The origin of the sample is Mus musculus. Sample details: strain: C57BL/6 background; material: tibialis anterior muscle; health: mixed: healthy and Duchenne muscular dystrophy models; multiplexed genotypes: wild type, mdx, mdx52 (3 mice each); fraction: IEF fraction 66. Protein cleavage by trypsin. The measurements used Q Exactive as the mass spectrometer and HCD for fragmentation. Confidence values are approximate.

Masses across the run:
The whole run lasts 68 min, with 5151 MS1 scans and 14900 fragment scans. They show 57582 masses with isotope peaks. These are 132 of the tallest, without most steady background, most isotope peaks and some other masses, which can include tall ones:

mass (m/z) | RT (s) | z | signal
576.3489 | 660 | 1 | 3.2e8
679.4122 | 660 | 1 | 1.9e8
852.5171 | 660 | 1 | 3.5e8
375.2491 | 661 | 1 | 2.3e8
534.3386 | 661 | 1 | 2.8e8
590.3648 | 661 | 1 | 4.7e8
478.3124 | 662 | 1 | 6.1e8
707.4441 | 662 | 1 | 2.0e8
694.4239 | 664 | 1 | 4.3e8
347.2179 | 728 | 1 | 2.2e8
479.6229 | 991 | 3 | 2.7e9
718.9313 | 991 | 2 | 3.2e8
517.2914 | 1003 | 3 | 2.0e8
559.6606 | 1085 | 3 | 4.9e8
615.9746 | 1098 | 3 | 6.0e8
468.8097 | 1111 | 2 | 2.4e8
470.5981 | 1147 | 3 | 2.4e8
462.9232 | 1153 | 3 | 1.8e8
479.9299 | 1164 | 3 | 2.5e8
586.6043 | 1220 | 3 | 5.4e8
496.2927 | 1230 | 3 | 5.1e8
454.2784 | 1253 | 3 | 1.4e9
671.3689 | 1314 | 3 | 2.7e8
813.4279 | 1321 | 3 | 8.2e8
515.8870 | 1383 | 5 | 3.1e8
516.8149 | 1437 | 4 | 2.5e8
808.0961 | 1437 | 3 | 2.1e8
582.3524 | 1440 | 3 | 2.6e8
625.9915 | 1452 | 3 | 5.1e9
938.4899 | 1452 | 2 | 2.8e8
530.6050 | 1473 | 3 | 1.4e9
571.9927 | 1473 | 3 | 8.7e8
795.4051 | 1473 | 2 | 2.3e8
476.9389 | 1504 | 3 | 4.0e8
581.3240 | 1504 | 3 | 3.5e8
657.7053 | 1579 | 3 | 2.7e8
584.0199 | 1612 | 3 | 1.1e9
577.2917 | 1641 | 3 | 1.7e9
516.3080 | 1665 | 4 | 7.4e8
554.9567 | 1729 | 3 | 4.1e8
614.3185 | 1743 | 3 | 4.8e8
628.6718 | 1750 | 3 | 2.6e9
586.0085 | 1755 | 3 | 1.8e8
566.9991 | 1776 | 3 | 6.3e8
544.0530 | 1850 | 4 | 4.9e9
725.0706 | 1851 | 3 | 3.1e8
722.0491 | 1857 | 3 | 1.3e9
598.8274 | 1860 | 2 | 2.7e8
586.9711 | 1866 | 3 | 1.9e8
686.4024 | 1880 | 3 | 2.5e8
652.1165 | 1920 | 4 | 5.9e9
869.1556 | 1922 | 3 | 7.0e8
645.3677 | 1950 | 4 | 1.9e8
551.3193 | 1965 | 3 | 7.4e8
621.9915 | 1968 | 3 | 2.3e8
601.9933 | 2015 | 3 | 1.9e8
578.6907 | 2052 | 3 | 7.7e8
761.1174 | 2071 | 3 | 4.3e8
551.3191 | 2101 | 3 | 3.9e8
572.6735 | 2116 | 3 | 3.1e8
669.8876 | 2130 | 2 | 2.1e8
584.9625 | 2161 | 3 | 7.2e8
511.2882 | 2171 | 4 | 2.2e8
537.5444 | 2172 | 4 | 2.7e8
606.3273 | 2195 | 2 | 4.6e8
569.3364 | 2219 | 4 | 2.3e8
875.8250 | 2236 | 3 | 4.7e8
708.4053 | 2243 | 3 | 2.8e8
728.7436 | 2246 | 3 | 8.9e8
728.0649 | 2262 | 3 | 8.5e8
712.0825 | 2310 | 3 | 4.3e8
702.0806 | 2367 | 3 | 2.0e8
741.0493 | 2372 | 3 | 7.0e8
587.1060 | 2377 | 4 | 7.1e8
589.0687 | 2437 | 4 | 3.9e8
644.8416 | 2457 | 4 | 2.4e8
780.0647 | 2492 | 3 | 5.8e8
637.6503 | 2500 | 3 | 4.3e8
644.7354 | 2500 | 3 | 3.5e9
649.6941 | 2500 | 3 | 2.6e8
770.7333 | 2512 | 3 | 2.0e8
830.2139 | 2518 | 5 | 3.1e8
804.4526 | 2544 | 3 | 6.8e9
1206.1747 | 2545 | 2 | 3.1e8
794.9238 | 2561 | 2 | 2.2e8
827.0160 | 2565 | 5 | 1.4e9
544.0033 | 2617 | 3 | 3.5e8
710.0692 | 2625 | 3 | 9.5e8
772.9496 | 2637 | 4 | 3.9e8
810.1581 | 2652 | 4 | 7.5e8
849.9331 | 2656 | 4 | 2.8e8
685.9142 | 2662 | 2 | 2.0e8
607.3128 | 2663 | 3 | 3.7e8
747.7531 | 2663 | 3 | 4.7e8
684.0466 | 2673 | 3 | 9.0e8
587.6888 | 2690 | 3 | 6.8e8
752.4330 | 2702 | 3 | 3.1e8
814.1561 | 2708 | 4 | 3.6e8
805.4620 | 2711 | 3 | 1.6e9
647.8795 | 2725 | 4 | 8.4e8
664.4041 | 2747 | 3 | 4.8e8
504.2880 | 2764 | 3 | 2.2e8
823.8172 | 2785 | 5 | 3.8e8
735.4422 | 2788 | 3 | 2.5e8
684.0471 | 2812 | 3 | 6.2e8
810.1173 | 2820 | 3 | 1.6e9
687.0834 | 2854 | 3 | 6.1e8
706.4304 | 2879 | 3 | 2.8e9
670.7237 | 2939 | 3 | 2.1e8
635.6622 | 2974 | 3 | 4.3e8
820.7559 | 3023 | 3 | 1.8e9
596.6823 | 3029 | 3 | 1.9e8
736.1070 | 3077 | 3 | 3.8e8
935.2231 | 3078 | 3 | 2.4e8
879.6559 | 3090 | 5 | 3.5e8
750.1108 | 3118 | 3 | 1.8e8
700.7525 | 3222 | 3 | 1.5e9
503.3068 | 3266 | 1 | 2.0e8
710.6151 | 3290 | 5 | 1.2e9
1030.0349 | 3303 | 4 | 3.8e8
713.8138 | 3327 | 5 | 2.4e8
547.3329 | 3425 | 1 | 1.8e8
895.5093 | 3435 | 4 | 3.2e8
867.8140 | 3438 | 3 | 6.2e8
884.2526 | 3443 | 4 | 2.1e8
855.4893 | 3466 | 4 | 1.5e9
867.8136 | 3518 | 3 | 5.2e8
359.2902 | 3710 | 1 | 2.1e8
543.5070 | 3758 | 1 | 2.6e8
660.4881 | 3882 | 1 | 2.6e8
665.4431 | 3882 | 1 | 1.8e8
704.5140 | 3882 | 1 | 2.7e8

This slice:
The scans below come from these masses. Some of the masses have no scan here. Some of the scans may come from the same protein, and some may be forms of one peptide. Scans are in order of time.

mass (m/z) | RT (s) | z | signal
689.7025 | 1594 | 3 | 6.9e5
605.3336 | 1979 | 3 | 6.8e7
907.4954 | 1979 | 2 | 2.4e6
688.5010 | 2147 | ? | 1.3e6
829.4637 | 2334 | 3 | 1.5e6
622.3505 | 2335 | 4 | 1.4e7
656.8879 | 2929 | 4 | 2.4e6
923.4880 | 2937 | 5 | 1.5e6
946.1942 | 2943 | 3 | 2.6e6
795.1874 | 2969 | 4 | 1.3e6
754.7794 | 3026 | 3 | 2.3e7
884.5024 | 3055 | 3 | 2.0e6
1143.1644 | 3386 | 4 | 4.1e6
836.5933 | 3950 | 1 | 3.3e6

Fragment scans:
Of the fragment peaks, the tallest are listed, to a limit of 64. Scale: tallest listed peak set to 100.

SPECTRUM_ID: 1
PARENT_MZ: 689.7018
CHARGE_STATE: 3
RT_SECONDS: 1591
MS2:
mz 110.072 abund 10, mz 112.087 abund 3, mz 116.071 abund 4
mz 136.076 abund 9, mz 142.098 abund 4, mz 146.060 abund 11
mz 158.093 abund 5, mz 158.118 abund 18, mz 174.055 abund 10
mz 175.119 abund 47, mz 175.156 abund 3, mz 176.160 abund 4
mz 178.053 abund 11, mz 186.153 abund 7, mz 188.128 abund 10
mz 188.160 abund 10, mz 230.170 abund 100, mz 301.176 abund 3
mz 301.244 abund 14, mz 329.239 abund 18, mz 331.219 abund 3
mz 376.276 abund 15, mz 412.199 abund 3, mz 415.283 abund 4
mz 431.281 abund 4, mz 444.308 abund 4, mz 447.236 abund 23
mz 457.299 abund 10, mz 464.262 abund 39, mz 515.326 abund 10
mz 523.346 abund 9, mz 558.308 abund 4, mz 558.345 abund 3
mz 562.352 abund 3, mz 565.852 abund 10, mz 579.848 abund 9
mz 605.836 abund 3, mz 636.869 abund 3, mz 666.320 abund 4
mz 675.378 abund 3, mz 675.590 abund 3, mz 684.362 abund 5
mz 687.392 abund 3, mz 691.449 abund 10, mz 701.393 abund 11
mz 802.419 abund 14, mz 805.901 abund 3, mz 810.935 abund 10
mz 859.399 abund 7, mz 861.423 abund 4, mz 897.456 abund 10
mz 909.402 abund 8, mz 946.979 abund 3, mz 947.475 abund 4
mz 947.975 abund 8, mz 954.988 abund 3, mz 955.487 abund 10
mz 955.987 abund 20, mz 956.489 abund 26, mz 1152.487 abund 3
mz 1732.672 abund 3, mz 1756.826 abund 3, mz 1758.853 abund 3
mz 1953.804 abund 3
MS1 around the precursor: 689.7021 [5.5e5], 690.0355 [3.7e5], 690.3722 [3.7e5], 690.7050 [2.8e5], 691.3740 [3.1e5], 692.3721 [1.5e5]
Interpretation: [TMT6plex]-VQTK[TMT6plex]NEGGESDW[Trp->Kynurenin]VR - 90%
From: Titin (Ttn, A2ASS6)
Explained peaks:
m/z 112.087: immonium R-17
m/z 158.093: y1-17
m/z 175.119: y1
m/z 230.170: cleaved tag
m/z 301.244: a1
m/z 329.239: b1
m/z 447.236: y3-17
m/z 457.299: b2
m/z 464.262: y3
m/z 515.326: b5^2
m/z 558.345: b3
m/z 579.848: b6^2
m/z 636.869: b8^2
m/z 666.320: y5
m/z 701.393: b9^2
m/z 802.419: b11^2
m/z 805.901: y12^2
m/z 861.423: y13-17^2
m/z 897.456: b12^2
m/z 909.402: y8
m/z 1152.487: y10

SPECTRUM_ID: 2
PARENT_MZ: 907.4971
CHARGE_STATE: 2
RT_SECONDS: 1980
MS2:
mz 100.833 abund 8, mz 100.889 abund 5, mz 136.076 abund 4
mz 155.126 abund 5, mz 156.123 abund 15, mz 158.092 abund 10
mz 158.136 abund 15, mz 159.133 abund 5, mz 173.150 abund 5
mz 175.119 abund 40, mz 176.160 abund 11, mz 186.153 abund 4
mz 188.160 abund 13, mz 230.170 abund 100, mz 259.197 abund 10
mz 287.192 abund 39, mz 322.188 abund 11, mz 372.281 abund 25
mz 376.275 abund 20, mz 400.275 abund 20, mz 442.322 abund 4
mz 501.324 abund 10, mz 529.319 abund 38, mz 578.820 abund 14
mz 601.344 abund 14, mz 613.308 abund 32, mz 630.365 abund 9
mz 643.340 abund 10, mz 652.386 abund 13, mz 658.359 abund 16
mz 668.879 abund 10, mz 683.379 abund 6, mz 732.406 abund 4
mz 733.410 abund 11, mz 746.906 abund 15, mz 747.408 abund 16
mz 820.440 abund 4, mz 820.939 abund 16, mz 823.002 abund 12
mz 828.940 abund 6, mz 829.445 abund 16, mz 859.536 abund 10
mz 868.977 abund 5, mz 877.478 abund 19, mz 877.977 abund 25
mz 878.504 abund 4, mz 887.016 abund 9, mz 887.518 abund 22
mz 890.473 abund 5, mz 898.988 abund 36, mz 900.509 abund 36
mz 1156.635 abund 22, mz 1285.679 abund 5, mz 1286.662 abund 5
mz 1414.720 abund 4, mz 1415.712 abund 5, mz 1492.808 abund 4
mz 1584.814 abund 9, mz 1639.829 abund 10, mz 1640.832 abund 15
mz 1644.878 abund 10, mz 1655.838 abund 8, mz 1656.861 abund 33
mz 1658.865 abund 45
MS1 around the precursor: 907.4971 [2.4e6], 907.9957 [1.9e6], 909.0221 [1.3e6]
Interpretation: [TMT6plex]-GLEEGK[TMT6plex]EYQFR - 99%
From: Titin (Ttn, A2ASS6)
Explained peaks:
m/z 136.076: immonium Y
m/z 158.092: y1-17
m/z 175.119: y1
m/z 230.170: cleaved tag
m/z 259.197: a1
m/z 287.192: b1
m/z 322.188: y2
m/z 372.281: a2
m/z 400.275: b2
m/z 501.324: a3
m/z 529.319: b3
m/z 578.820: y7^2
m/z 601.344: b7^2
m/z 613.308: y4
m/z 630.365: a4
m/z 643.340: y8^2
m/z 658.359: b4
m/z 746.906: b9^2
m/z 747.408: b9^2 isotope
m/z 820.440: b10^2
m/z 898.988: precursor-17^2
m/z 1156.635: y7
m/z 1285.679: y8
m/z 1414.720: y9
m/z 1415.712: y9 isotope
m/z 1492.808: b9

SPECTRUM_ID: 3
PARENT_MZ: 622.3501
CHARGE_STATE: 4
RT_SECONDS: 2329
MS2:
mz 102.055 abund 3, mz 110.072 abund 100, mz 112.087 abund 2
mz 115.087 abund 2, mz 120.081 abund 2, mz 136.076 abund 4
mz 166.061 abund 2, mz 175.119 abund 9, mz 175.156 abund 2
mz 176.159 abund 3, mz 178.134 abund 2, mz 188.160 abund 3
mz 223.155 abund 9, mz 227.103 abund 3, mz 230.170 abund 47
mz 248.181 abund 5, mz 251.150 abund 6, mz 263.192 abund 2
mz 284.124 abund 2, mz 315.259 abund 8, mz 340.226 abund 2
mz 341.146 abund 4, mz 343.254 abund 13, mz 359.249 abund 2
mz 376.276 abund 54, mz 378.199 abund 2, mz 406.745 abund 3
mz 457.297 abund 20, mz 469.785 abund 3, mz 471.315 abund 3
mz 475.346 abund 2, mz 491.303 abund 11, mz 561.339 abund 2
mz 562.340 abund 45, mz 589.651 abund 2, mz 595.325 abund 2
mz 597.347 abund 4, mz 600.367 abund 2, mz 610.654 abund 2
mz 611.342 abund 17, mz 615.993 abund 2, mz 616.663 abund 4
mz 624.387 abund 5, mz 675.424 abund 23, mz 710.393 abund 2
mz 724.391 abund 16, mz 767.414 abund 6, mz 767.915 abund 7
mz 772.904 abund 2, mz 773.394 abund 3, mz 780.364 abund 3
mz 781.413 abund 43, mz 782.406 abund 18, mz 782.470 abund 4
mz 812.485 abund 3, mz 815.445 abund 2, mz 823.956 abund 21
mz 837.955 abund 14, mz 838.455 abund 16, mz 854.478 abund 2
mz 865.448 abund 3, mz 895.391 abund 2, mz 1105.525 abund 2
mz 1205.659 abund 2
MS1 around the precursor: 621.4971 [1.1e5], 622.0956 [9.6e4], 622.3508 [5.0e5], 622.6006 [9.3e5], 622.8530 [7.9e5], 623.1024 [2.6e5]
Interpretation: [TMT6plex]-INPIDRPGEPENLHIADK[TMT6plex] - 99%
From: Titin (Ttn, A2ASS6)
Explained peaks:
m/z 102.055: immonium E
m/z 110.072: immonium H
m/z 112.087: immonium R-17
m/z 223.155: int. LH-28
m/z 227.103: int. EP
m/z 230.170: cleaved tag
m/z 251.150: int. LH
m/z 284.124: int. PGE
m/z 315.259: a1
m/z 341.146: int. PEN
m/z 343.254: b1
m/z 359.249: y1-17
m/z 376.276: y1
m/z 406.745: y5^2
m/z 457.297: b2
m/z 469.785: b6^2
m/z 491.303: y2
m/z 562.340: y3
m/z 611.342: b9^2
m/z 675.424: y4
m/z 724.391: b11^2
m/z 772.904: b12-17^2
m/z 781.413: b12^2
m/z 812.485: y5
m/z 837.955: b13^2
m/z 838.455: b13^2 isotope

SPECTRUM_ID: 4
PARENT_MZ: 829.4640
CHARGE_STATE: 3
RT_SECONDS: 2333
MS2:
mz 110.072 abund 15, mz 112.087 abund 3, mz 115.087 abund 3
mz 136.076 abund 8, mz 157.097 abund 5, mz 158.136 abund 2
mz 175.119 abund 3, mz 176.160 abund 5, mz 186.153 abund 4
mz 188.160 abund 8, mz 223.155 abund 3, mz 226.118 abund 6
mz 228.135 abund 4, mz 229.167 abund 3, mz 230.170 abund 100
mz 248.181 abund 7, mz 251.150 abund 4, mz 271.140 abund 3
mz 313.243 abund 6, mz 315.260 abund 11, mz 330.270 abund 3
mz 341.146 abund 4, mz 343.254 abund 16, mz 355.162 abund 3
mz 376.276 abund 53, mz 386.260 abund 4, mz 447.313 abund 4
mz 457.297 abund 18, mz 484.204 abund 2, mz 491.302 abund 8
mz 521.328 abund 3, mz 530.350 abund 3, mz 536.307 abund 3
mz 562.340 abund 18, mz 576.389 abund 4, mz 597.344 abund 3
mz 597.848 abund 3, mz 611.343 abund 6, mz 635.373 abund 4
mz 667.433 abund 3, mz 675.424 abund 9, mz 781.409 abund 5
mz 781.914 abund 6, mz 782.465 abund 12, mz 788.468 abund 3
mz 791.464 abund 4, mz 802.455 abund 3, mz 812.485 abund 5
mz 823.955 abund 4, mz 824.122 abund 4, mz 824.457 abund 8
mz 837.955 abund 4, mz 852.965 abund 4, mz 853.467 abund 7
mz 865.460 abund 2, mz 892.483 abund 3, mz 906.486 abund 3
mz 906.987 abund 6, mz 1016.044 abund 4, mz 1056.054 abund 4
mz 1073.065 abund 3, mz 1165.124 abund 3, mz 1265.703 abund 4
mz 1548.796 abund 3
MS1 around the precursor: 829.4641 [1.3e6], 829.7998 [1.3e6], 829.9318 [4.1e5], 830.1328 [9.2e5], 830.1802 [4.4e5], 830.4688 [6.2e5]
The same neutral mass as scan 3, at another charge and at about the same time. Recurring here: scan 3's b9^2, b12^2, b13^2, y1, y2, y3, y4 and y5.
Interpretation: [TMT6plex]-INPIDRPGEPENLHIADK[TMT6plex] - 99%
From: Titin (Ttn, A2ASS6)
Explained peaks:
m/z 110.072: immonium H
m/z 112.087: immonium R-17
m/z 223.155: int. LH-28
m/z 228.135: int. NL
m/z 230.170: cleaved tag
m/z 251.150: int. LH
m/z 315.260: a1
m/z 341.146: int. PEN
m/z 343.254: b1
m/z 376.276: y1
m/z 457.297: b2
m/z 491.302: y2
m/z 562.340: y3
m/z 611.343: b9^2
m/z 667.433: b4
m/z 675.424: y4
m/z 781.409: b12^2
m/z 781.914: b12^2 isotope
m/z 782.465: b5
m/z 812.485: y5
m/z 837.955: b13^2
m/z 852.965: y13^2
m/z 853.467: y13^2 isotope
m/z 906.486: b14^2
m/z 906.987: b14^2 isotope
m/z 1056.054: b17^2
m/z 1265.703: y9

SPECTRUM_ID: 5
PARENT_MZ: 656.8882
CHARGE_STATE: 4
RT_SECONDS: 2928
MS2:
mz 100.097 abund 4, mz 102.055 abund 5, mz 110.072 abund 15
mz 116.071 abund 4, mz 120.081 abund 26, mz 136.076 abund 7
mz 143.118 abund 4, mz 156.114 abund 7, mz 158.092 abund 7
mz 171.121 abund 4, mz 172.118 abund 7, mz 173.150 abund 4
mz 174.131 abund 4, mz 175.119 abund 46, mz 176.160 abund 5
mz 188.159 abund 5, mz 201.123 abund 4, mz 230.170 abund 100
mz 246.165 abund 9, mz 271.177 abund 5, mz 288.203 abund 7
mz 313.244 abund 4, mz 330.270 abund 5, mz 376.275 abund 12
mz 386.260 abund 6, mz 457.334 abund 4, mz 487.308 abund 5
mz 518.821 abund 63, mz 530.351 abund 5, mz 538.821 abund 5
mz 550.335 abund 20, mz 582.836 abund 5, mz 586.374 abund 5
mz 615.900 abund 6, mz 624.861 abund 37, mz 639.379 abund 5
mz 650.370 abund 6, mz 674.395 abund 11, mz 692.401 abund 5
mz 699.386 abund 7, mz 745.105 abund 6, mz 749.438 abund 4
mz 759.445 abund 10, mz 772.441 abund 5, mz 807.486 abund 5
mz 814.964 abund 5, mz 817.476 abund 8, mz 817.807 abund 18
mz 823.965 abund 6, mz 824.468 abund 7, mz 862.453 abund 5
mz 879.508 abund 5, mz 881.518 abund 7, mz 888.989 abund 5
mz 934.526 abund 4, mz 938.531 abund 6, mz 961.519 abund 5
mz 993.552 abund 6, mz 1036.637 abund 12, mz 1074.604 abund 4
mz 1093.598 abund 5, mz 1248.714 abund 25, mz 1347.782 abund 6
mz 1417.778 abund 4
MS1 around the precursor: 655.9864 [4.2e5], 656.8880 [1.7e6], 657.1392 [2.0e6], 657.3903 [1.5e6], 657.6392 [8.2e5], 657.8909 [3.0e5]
Interpretation: unassigned

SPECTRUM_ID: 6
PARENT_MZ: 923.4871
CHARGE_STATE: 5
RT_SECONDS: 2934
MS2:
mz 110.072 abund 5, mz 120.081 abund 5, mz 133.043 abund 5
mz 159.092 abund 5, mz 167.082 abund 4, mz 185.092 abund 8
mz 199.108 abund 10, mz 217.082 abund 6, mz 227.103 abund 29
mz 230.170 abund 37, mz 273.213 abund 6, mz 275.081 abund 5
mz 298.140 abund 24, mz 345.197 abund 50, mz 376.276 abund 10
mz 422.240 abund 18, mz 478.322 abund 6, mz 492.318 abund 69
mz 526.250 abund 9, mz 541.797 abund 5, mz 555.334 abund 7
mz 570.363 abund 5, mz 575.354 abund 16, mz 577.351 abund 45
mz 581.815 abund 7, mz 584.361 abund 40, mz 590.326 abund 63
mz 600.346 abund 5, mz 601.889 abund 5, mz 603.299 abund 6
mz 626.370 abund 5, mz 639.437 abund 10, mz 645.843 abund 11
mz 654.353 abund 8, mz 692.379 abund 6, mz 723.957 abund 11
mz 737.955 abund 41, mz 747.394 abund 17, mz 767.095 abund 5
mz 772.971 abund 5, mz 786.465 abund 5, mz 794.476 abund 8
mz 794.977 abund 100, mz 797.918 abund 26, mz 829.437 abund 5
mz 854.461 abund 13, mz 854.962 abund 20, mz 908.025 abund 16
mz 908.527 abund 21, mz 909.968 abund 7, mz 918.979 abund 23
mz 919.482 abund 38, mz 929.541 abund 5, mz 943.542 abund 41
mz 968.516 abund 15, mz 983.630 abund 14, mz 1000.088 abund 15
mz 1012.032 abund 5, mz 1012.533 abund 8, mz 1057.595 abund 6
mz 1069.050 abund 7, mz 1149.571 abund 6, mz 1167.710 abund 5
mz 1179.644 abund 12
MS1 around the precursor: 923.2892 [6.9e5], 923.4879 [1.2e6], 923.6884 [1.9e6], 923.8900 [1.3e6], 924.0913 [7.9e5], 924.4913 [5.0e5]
Interpretation: [TMT6plex]-DPIAK[TMT6plex]PSPPINPEAIDTTC[Carbamidomethyl]NSVELTWQPPRHDGGSK[TMT6plex] selected as M+1 - 85%; alternatively [TMT6plex]-DPIAK[TMT6plex]PSPPINPEAIDTTC[Carbamidomethyl]N[Deamidated]SVELTWQPPRHDGGSK[TMT6plex] - 10%
From: Titin (Ttn, A2ASS6)
Explained peaks, taking the likeliest candidate:
m/z 110.072: immonium H
m/z 133.043: immonium C(cam)
m/z 159.092: immonium W
m/z 167.082: int. PS-18
m/z 185.092: int. PS
m/z 199.108: int. PE-28
m/z 217.082: int. DT
m/z 227.103: int. PE
m/z 230.170: cleaved tag
m/z 275.081: int. C[Carbamidomethyl]N
m/z 298.140: int. PEA
m/z 345.197: b1
m/z 376.276: y1
m/z 422.240: int. PPIN
m/z 492.318: b5^2
m/z 526.250: int. PEAID
m/z 541.797: y8^2
m/z 555.334: b3
m/z 575.354: b7-18^2
m/z 577.351: y4
m/z 581.815: y9-17^2
m/z 584.361: b7^2
m/z 590.326: y9^2
m/z 603.299: int. PPRHD
m/z 626.370: b4
m/z 639.437: int. PIAK[TMT6plex]
m/z 645.843: y10-17^2
m/z 654.353: y10^2
m/z 692.379: y5
m/z 737.955: b10^2
m/z 747.394: y11^2
m/z 786.465: b11-17^2
m/z 794.977: b11^2
m/z 797.918: y12^2
m/z 829.437: y6
m/z 854.461: y13^2
m/z 854.962: y13^2 isotope
m/z 908.025: b13^2
m/z 908.527: b13^2 isotope
m/z 909.968: y14-18^2
m/z 918.979: y14^2
m/z 919.482: y14^2 isotope
m/z 943.542: b14^2
m/z 968.516: y15^2
m/z 983.630: b5
m/z 1000.088: b15^2
m/z 1012.032: y16^2
m/z 1012.533: y16^2 isotope
m/z 1057.595: b16^2
m/z 1069.050: y17^2
m/z 1167.710: b7
m/z 1179.644: y9

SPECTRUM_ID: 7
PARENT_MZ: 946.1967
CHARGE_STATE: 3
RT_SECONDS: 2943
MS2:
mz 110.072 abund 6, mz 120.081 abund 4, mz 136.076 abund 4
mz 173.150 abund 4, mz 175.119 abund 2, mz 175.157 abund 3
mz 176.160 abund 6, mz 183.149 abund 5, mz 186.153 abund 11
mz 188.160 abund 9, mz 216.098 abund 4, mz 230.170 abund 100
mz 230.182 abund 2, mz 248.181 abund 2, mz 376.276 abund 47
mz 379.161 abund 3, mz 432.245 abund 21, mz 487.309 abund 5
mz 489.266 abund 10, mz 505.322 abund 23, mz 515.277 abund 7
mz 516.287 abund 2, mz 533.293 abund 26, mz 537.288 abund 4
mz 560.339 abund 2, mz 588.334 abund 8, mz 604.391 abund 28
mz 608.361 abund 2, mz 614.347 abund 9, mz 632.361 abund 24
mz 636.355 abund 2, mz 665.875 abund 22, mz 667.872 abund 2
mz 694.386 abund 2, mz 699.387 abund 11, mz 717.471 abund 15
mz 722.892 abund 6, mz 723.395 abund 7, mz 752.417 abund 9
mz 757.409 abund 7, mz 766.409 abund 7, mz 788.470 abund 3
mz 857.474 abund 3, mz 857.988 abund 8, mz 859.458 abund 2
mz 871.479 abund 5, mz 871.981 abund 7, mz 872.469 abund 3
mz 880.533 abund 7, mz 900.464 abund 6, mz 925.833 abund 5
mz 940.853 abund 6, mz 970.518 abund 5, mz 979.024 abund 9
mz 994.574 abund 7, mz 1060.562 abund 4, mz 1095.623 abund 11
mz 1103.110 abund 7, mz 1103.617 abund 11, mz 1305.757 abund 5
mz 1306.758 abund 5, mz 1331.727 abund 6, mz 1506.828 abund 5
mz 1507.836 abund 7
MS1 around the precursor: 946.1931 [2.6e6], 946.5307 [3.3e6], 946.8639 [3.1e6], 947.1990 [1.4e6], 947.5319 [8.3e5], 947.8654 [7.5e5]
Interpretation: [TMT6plex]-W[Oxidation]TVPEK[TMT6plex]DGGSPITNYIVEK[TMT6plex] - 90%
From: Titin (Ttn, A2ASS6)
Explained peaks:
m/z 136.076: immonium Y
m/z 216.098: int. TN
m/z 230.170: cleaved tag
m/z 376.276: y1
m/z 379.161: int. TNY
m/z 432.245: b1
m/z 487.309: y2-18
m/z 505.322: y2
m/z 515.277: b2-18
m/z 533.293: b2
m/z 604.391: y3
m/z 608.361: b6^2
m/z 614.347: b3-18
m/z 632.361: b3
m/z 665.875: b7^2
m/z 694.386: b8^2
m/z 699.387: int. PEK[TMT6plex]D
m/z 717.471: y4
m/z 722.892: b9^2
m/z 723.395: b9^2 isotope
m/z 757.409: b10-18^2
m/z 766.409: b10^2
m/z 871.479: b12^2
m/z 871.981: b12^2 isotope
m/z 880.533: y5
m/z 970.518: b14-17^2
m/z 979.024: b14^2
m/z 994.574: y6
m/z 1060.562: b15^2
m/z 1095.623: y7
m/z 1103.110: y16^2
m/z 1103.617: y16^2 isotope
m/z 1305.757: y9
m/z 1306.758: y9 isotope
m/z 1506.828: y12
m/z 1507.836: y12 isotope

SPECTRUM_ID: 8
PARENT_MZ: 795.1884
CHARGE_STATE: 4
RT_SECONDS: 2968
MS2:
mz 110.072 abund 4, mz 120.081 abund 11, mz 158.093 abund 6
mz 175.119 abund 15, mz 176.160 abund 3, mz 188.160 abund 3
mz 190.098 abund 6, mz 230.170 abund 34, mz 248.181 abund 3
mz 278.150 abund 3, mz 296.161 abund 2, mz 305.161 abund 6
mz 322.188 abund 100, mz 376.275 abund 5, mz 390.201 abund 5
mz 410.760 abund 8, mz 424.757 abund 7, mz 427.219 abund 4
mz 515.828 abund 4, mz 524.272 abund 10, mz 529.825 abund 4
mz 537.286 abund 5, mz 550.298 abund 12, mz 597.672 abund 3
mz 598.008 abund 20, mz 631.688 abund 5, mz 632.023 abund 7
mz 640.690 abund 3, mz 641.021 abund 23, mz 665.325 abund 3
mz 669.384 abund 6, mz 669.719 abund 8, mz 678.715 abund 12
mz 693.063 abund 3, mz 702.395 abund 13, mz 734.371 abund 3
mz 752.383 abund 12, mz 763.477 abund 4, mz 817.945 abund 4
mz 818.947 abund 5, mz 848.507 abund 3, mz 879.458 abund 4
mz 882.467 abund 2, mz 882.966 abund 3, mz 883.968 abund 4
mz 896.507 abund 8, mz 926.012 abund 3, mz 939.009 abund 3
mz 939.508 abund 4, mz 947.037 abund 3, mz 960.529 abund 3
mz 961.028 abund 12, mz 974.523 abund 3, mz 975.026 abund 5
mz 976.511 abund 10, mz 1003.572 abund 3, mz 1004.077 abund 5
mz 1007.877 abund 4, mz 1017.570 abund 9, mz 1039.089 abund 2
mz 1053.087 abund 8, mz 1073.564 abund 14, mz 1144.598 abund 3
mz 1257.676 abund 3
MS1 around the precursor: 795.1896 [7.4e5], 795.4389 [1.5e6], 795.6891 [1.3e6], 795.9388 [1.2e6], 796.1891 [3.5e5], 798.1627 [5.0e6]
Interpretation: [TMT6plex]-C[Carbamidomethyl]TK[TMT6plex]PITC[Carbamidomethyl]K[TMT6plex]DELAPPTLDLDFR - 99%
From: Titin (Ttn, A2ASS6)
Explained peaks:
m/z 120.081: immonium F
m/z 158.093: y1-17
m/z 175.119: y1
m/z 230.170: cleaved tag
m/z 278.150: int. PPT-18
m/z 296.161: int. PPT
m/z 305.161: y2-17
m/z 322.188: y2
m/z 390.201: b1
m/z 424.757: b3^2
m/z 427.219: int. PTLD
m/z 524.272: int. PPTLD
m/z 529.825: b5^2
m/z 537.286: y9^2
m/z 550.298: y4
m/z 598.008: b9^3
m/z 641.021: b10^3
m/z 665.325: y5
m/z 678.715: b11^3
m/z 702.395: b12^3
m/z 734.371: int. TC[Carbamidomethyl]K[TMT6plex]D
m/z 848.507: b3
m/z 879.458: y7
m/z 896.507: b9^2
m/z 961.028: b10^2
m/z 976.511: y8
m/z 1017.570: b11^2
m/z 1053.087: b12^2
m/z 1073.564: y9
m/z 1144.598: y10
m/z 1257.676: y11

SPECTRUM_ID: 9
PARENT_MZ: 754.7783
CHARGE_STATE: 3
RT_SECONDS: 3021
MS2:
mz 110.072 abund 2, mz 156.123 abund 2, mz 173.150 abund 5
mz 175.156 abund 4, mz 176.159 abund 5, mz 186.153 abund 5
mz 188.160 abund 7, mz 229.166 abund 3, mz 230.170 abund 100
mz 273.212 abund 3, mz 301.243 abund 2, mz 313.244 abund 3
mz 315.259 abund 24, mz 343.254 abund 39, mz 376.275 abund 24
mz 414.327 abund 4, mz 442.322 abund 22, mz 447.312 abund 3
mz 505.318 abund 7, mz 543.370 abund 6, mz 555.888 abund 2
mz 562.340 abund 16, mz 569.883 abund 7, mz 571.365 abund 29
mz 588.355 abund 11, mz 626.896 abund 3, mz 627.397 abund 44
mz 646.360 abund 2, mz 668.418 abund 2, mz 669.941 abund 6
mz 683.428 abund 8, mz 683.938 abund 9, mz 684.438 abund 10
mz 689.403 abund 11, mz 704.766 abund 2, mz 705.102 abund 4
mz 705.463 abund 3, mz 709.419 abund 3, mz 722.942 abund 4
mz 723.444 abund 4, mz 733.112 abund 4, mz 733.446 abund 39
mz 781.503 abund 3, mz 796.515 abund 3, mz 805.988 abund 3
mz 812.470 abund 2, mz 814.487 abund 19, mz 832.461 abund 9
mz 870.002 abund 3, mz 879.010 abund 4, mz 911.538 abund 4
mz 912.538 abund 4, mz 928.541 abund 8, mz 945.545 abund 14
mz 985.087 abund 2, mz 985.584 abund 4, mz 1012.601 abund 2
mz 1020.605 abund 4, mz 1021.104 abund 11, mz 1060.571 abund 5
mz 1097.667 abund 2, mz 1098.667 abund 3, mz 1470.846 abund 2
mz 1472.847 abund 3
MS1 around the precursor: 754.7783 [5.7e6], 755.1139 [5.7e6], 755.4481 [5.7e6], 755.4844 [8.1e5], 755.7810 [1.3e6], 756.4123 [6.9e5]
Interpretation: [TMT6plex]-IVEPLK[TMT6plex]DIE[Methyl]TM[Oxidation]EK[TMT6plex] - 85%; alternatively anything else - 15%
From: Titin (Ttn, A2ASS6)
Explained peaks:
m/z 230.170: cleaved tag
m/z 315.259: a1
m/z 343.254: b1
m/z 376.275: y1
m/z 414.327: a2
m/z 442.322: b2
m/z 505.318: y2
m/z 543.370: a3
m/z 569.883: b6^2
m/z 571.365: b3
m/z 588.355: y3-64
m/z 627.397: b7^2
m/z 668.418: b4
m/z 683.428: int. PLK[TMT6plex]D
m/z 683.938: b8^2
m/z 684.438: b8^2 isotope
m/z 689.403: y4-64
m/z 733.446: precursor-64^3
m/z 781.503: b5
m/z 796.515: int. PLK[TMT6plex]DI
m/z 805.988: b10^2
m/z 832.461: y5-64
m/z 945.545: y6-64
m/z 1060.571: y7-64

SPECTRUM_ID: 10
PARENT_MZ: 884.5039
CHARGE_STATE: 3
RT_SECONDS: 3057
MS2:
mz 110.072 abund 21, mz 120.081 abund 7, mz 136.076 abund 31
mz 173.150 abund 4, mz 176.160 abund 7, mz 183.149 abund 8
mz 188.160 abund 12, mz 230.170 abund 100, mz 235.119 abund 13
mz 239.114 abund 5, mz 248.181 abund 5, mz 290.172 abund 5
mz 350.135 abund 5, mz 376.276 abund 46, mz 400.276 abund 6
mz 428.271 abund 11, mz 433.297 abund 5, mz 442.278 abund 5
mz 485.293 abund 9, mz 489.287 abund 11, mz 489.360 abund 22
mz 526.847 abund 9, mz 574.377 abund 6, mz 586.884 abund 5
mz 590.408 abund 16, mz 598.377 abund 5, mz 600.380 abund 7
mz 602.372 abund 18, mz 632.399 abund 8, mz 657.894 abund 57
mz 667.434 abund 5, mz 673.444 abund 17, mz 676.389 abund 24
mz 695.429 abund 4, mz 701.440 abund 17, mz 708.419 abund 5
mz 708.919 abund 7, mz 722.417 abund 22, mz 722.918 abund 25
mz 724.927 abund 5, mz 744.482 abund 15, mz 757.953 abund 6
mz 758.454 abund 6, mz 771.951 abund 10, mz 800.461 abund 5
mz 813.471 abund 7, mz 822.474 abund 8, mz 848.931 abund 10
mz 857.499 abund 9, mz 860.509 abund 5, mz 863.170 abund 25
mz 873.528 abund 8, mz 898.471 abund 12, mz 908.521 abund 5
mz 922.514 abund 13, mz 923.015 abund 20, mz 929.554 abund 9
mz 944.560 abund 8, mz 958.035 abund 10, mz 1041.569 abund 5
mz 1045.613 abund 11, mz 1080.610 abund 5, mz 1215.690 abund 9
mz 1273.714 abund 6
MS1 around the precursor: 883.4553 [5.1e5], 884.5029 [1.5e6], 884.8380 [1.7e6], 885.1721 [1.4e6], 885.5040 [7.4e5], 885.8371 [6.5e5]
Interpretation: [TMT6plex]-PTGPIK[TMT6plex]FDEVTAEAM[Oxidation]TLK[TMT6plex] - 99%
From: Titin (Ttn, A2ASS6)
Explained peaks:
m/z 120.081: immonium F
m/z 230.170: cleaved tag
m/z 376.276: y1
m/z 400.276: a2
m/z 428.271: b2
m/z 485.293: b3
m/z 489.360: y2
m/z 526.847: b6^2
m/z 590.408: y3
m/z 600.380: b7^2
m/z 657.894: b8^2
m/z 667.434: a5
m/z 673.444: y4-64
m/z 695.429: b5
m/z 722.417: b9^2
m/z 722.918: b9^2 isotope
m/z 744.482: y5-64
m/z 771.951: b10^2
m/z 813.471: b11-18^2
m/z 822.474: b11^2
m/z 863.170: precursor-64^3
m/z 873.528: y6-64
m/z 922.514: b13^2
m/z 923.015: b13^2 isotope
m/z 944.560: y7-64
m/z 958.035: b14^2
m/z 1045.613: y8-64
m/z 1273.714: y10-64

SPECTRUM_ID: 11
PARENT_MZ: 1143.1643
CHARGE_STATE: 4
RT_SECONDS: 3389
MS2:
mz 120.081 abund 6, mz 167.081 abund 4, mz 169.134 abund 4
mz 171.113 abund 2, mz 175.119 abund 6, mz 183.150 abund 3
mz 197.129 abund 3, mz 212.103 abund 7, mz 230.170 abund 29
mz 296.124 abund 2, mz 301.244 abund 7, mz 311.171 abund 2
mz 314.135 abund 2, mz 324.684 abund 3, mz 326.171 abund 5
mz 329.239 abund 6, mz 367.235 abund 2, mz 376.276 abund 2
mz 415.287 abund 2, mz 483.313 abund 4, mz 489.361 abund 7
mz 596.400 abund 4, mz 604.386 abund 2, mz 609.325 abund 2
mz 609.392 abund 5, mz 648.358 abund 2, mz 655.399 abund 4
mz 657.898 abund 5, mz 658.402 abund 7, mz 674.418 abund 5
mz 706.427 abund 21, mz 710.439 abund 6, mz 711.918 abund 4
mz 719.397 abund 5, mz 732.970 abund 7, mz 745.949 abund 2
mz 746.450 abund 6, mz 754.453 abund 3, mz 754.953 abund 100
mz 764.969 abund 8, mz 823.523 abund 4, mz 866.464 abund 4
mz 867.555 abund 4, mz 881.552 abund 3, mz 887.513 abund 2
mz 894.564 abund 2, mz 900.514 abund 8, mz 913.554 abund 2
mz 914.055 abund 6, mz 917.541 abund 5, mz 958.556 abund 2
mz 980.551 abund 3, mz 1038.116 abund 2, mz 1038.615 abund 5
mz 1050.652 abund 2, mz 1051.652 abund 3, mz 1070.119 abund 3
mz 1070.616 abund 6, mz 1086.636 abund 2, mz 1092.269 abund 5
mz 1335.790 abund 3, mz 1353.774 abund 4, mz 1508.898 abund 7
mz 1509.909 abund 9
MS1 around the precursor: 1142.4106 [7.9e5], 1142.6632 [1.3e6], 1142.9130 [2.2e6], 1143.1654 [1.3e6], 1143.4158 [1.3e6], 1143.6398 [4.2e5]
Interpretation: [TMT6plex]-VM[Oxidation]AINLAGVGK[TMT6plex]PSLPSEPVVALDPIDPPGK[TMT6plex]PEVISVTR selected as M+3 - 90%
From: Titin (Ttn, A2ASS6)
Explained peaks:
m/z 169.134: int. PV-28
m/z 171.113: int. VA
m/z 175.119: y1
m/z 197.129: int. PV
m/z 230.170: cleaved tag
m/z 296.124: int. PSE-18
m/z 301.244: a1
m/z 314.135: int. PSE
m/z 326.171: int. EPV
m/z 329.239: b1
m/z 367.235: int. PVVA
m/z 415.287: int. GK[TMT6plex]
m/z 483.313: b3-64
m/z 596.400: b4-64
m/z 609.325: int. PSEPVV
m/z 609.392: int. PPGK[TMT6plex]
m/z 657.898: y10^2
m/z 658.402: y10^2 isotope
m/z 674.418: y6
m/z 706.427: y11^2
m/z 710.439: b5-64
m/z 745.949: y12-18^2
m/z 746.450: y12-18^2 isotope
m/z 754.953: y12^2
m/z 764.969: b11^2
m/z 823.523: b6-64
m/z 887.513: b6
m/z 894.564: b7-64
m/z 900.514: y8
m/z 913.554: b14^2
m/z 914.055: b14^2 isotope
m/z 917.541: y15^2
m/z 958.556: b7
m/z 1050.652: b9-64
m/z 1051.652: b9-64 isotope
m/z 1070.119: b17^2
m/z 1070.616: b17^2 isotope
m/z 1508.898: y12
m/z 1509.909: y12 isotope

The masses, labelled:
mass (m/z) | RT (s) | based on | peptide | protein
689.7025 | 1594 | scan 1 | [TMT6plex]-VQTK[TMT6plex]NEGGESDW[Trp->Kynurenin]VR | Ttn
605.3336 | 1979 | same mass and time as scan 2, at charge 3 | [TMT6plex]-GLEEGK[TMT6plex]EYQFR | Ttn
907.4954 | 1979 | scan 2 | [TMT6plex]-GLEEGK[TMT6plex]EYQFR | Ttn
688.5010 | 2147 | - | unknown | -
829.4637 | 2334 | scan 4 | [TMT6plex]-INPIDRPGEPENLHIADK[TMT6plex] | Ttn
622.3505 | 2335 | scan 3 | [TMT6plex]-INPIDRPGEPENLHIADK[TMT6plex] | Ttn
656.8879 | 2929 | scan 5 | unknown | -
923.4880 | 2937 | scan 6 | [TMT6plex]-DPIAK[TMT6plex]PSPPINPEAIDTTC[Carbamidomethyl]NSVELTWQPPRHDGGSK[TMT6plex] selected as M+1 | Ttn
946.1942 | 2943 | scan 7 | [TMT6plex]-W[Oxidation]TVPEK[TMT6plex]DGGSPITNYIVEK[TMT6plex] | Ttn
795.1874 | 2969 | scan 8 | [TMT6plex]-C[Carbamidomethyl]TK[TMT6plex]PITC[Carbamidomethyl]K[TMT6plex]DELAPPTLDLDFR | Ttn
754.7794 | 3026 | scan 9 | [TMT6plex]-IVEPLK[TMT6plex]DIE[Methyl]TM[Oxidation]EK[TMT6plex] | Ttn
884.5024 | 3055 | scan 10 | [TMT6plex]-PTGPIK[TMT6plex]FDEVTAEAM[Oxidation]TLK[TMT6plex] | Ttn
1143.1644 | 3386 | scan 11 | [TMT6plex]-VM[Oxidation]AINLAGVGK[TMT6plex]PSLPSEPVVALDPIDPPGK[TMT6plex]PEVISVTR selected as M+3 | Ttn
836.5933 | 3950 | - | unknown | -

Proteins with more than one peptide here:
- Scans 1, 2, 3, 4, 6, 7, 8, 9, 10 and 11: 9 peptides of Titin (Ttn, A2ASS6). These scans cover residues 14525-14537, 15893-15911, 16432-16442, 18594-18614, 18897-18932, 19884-19901, 19964-19977, 21868-21885 and 22039-22076 of its 35213 residues.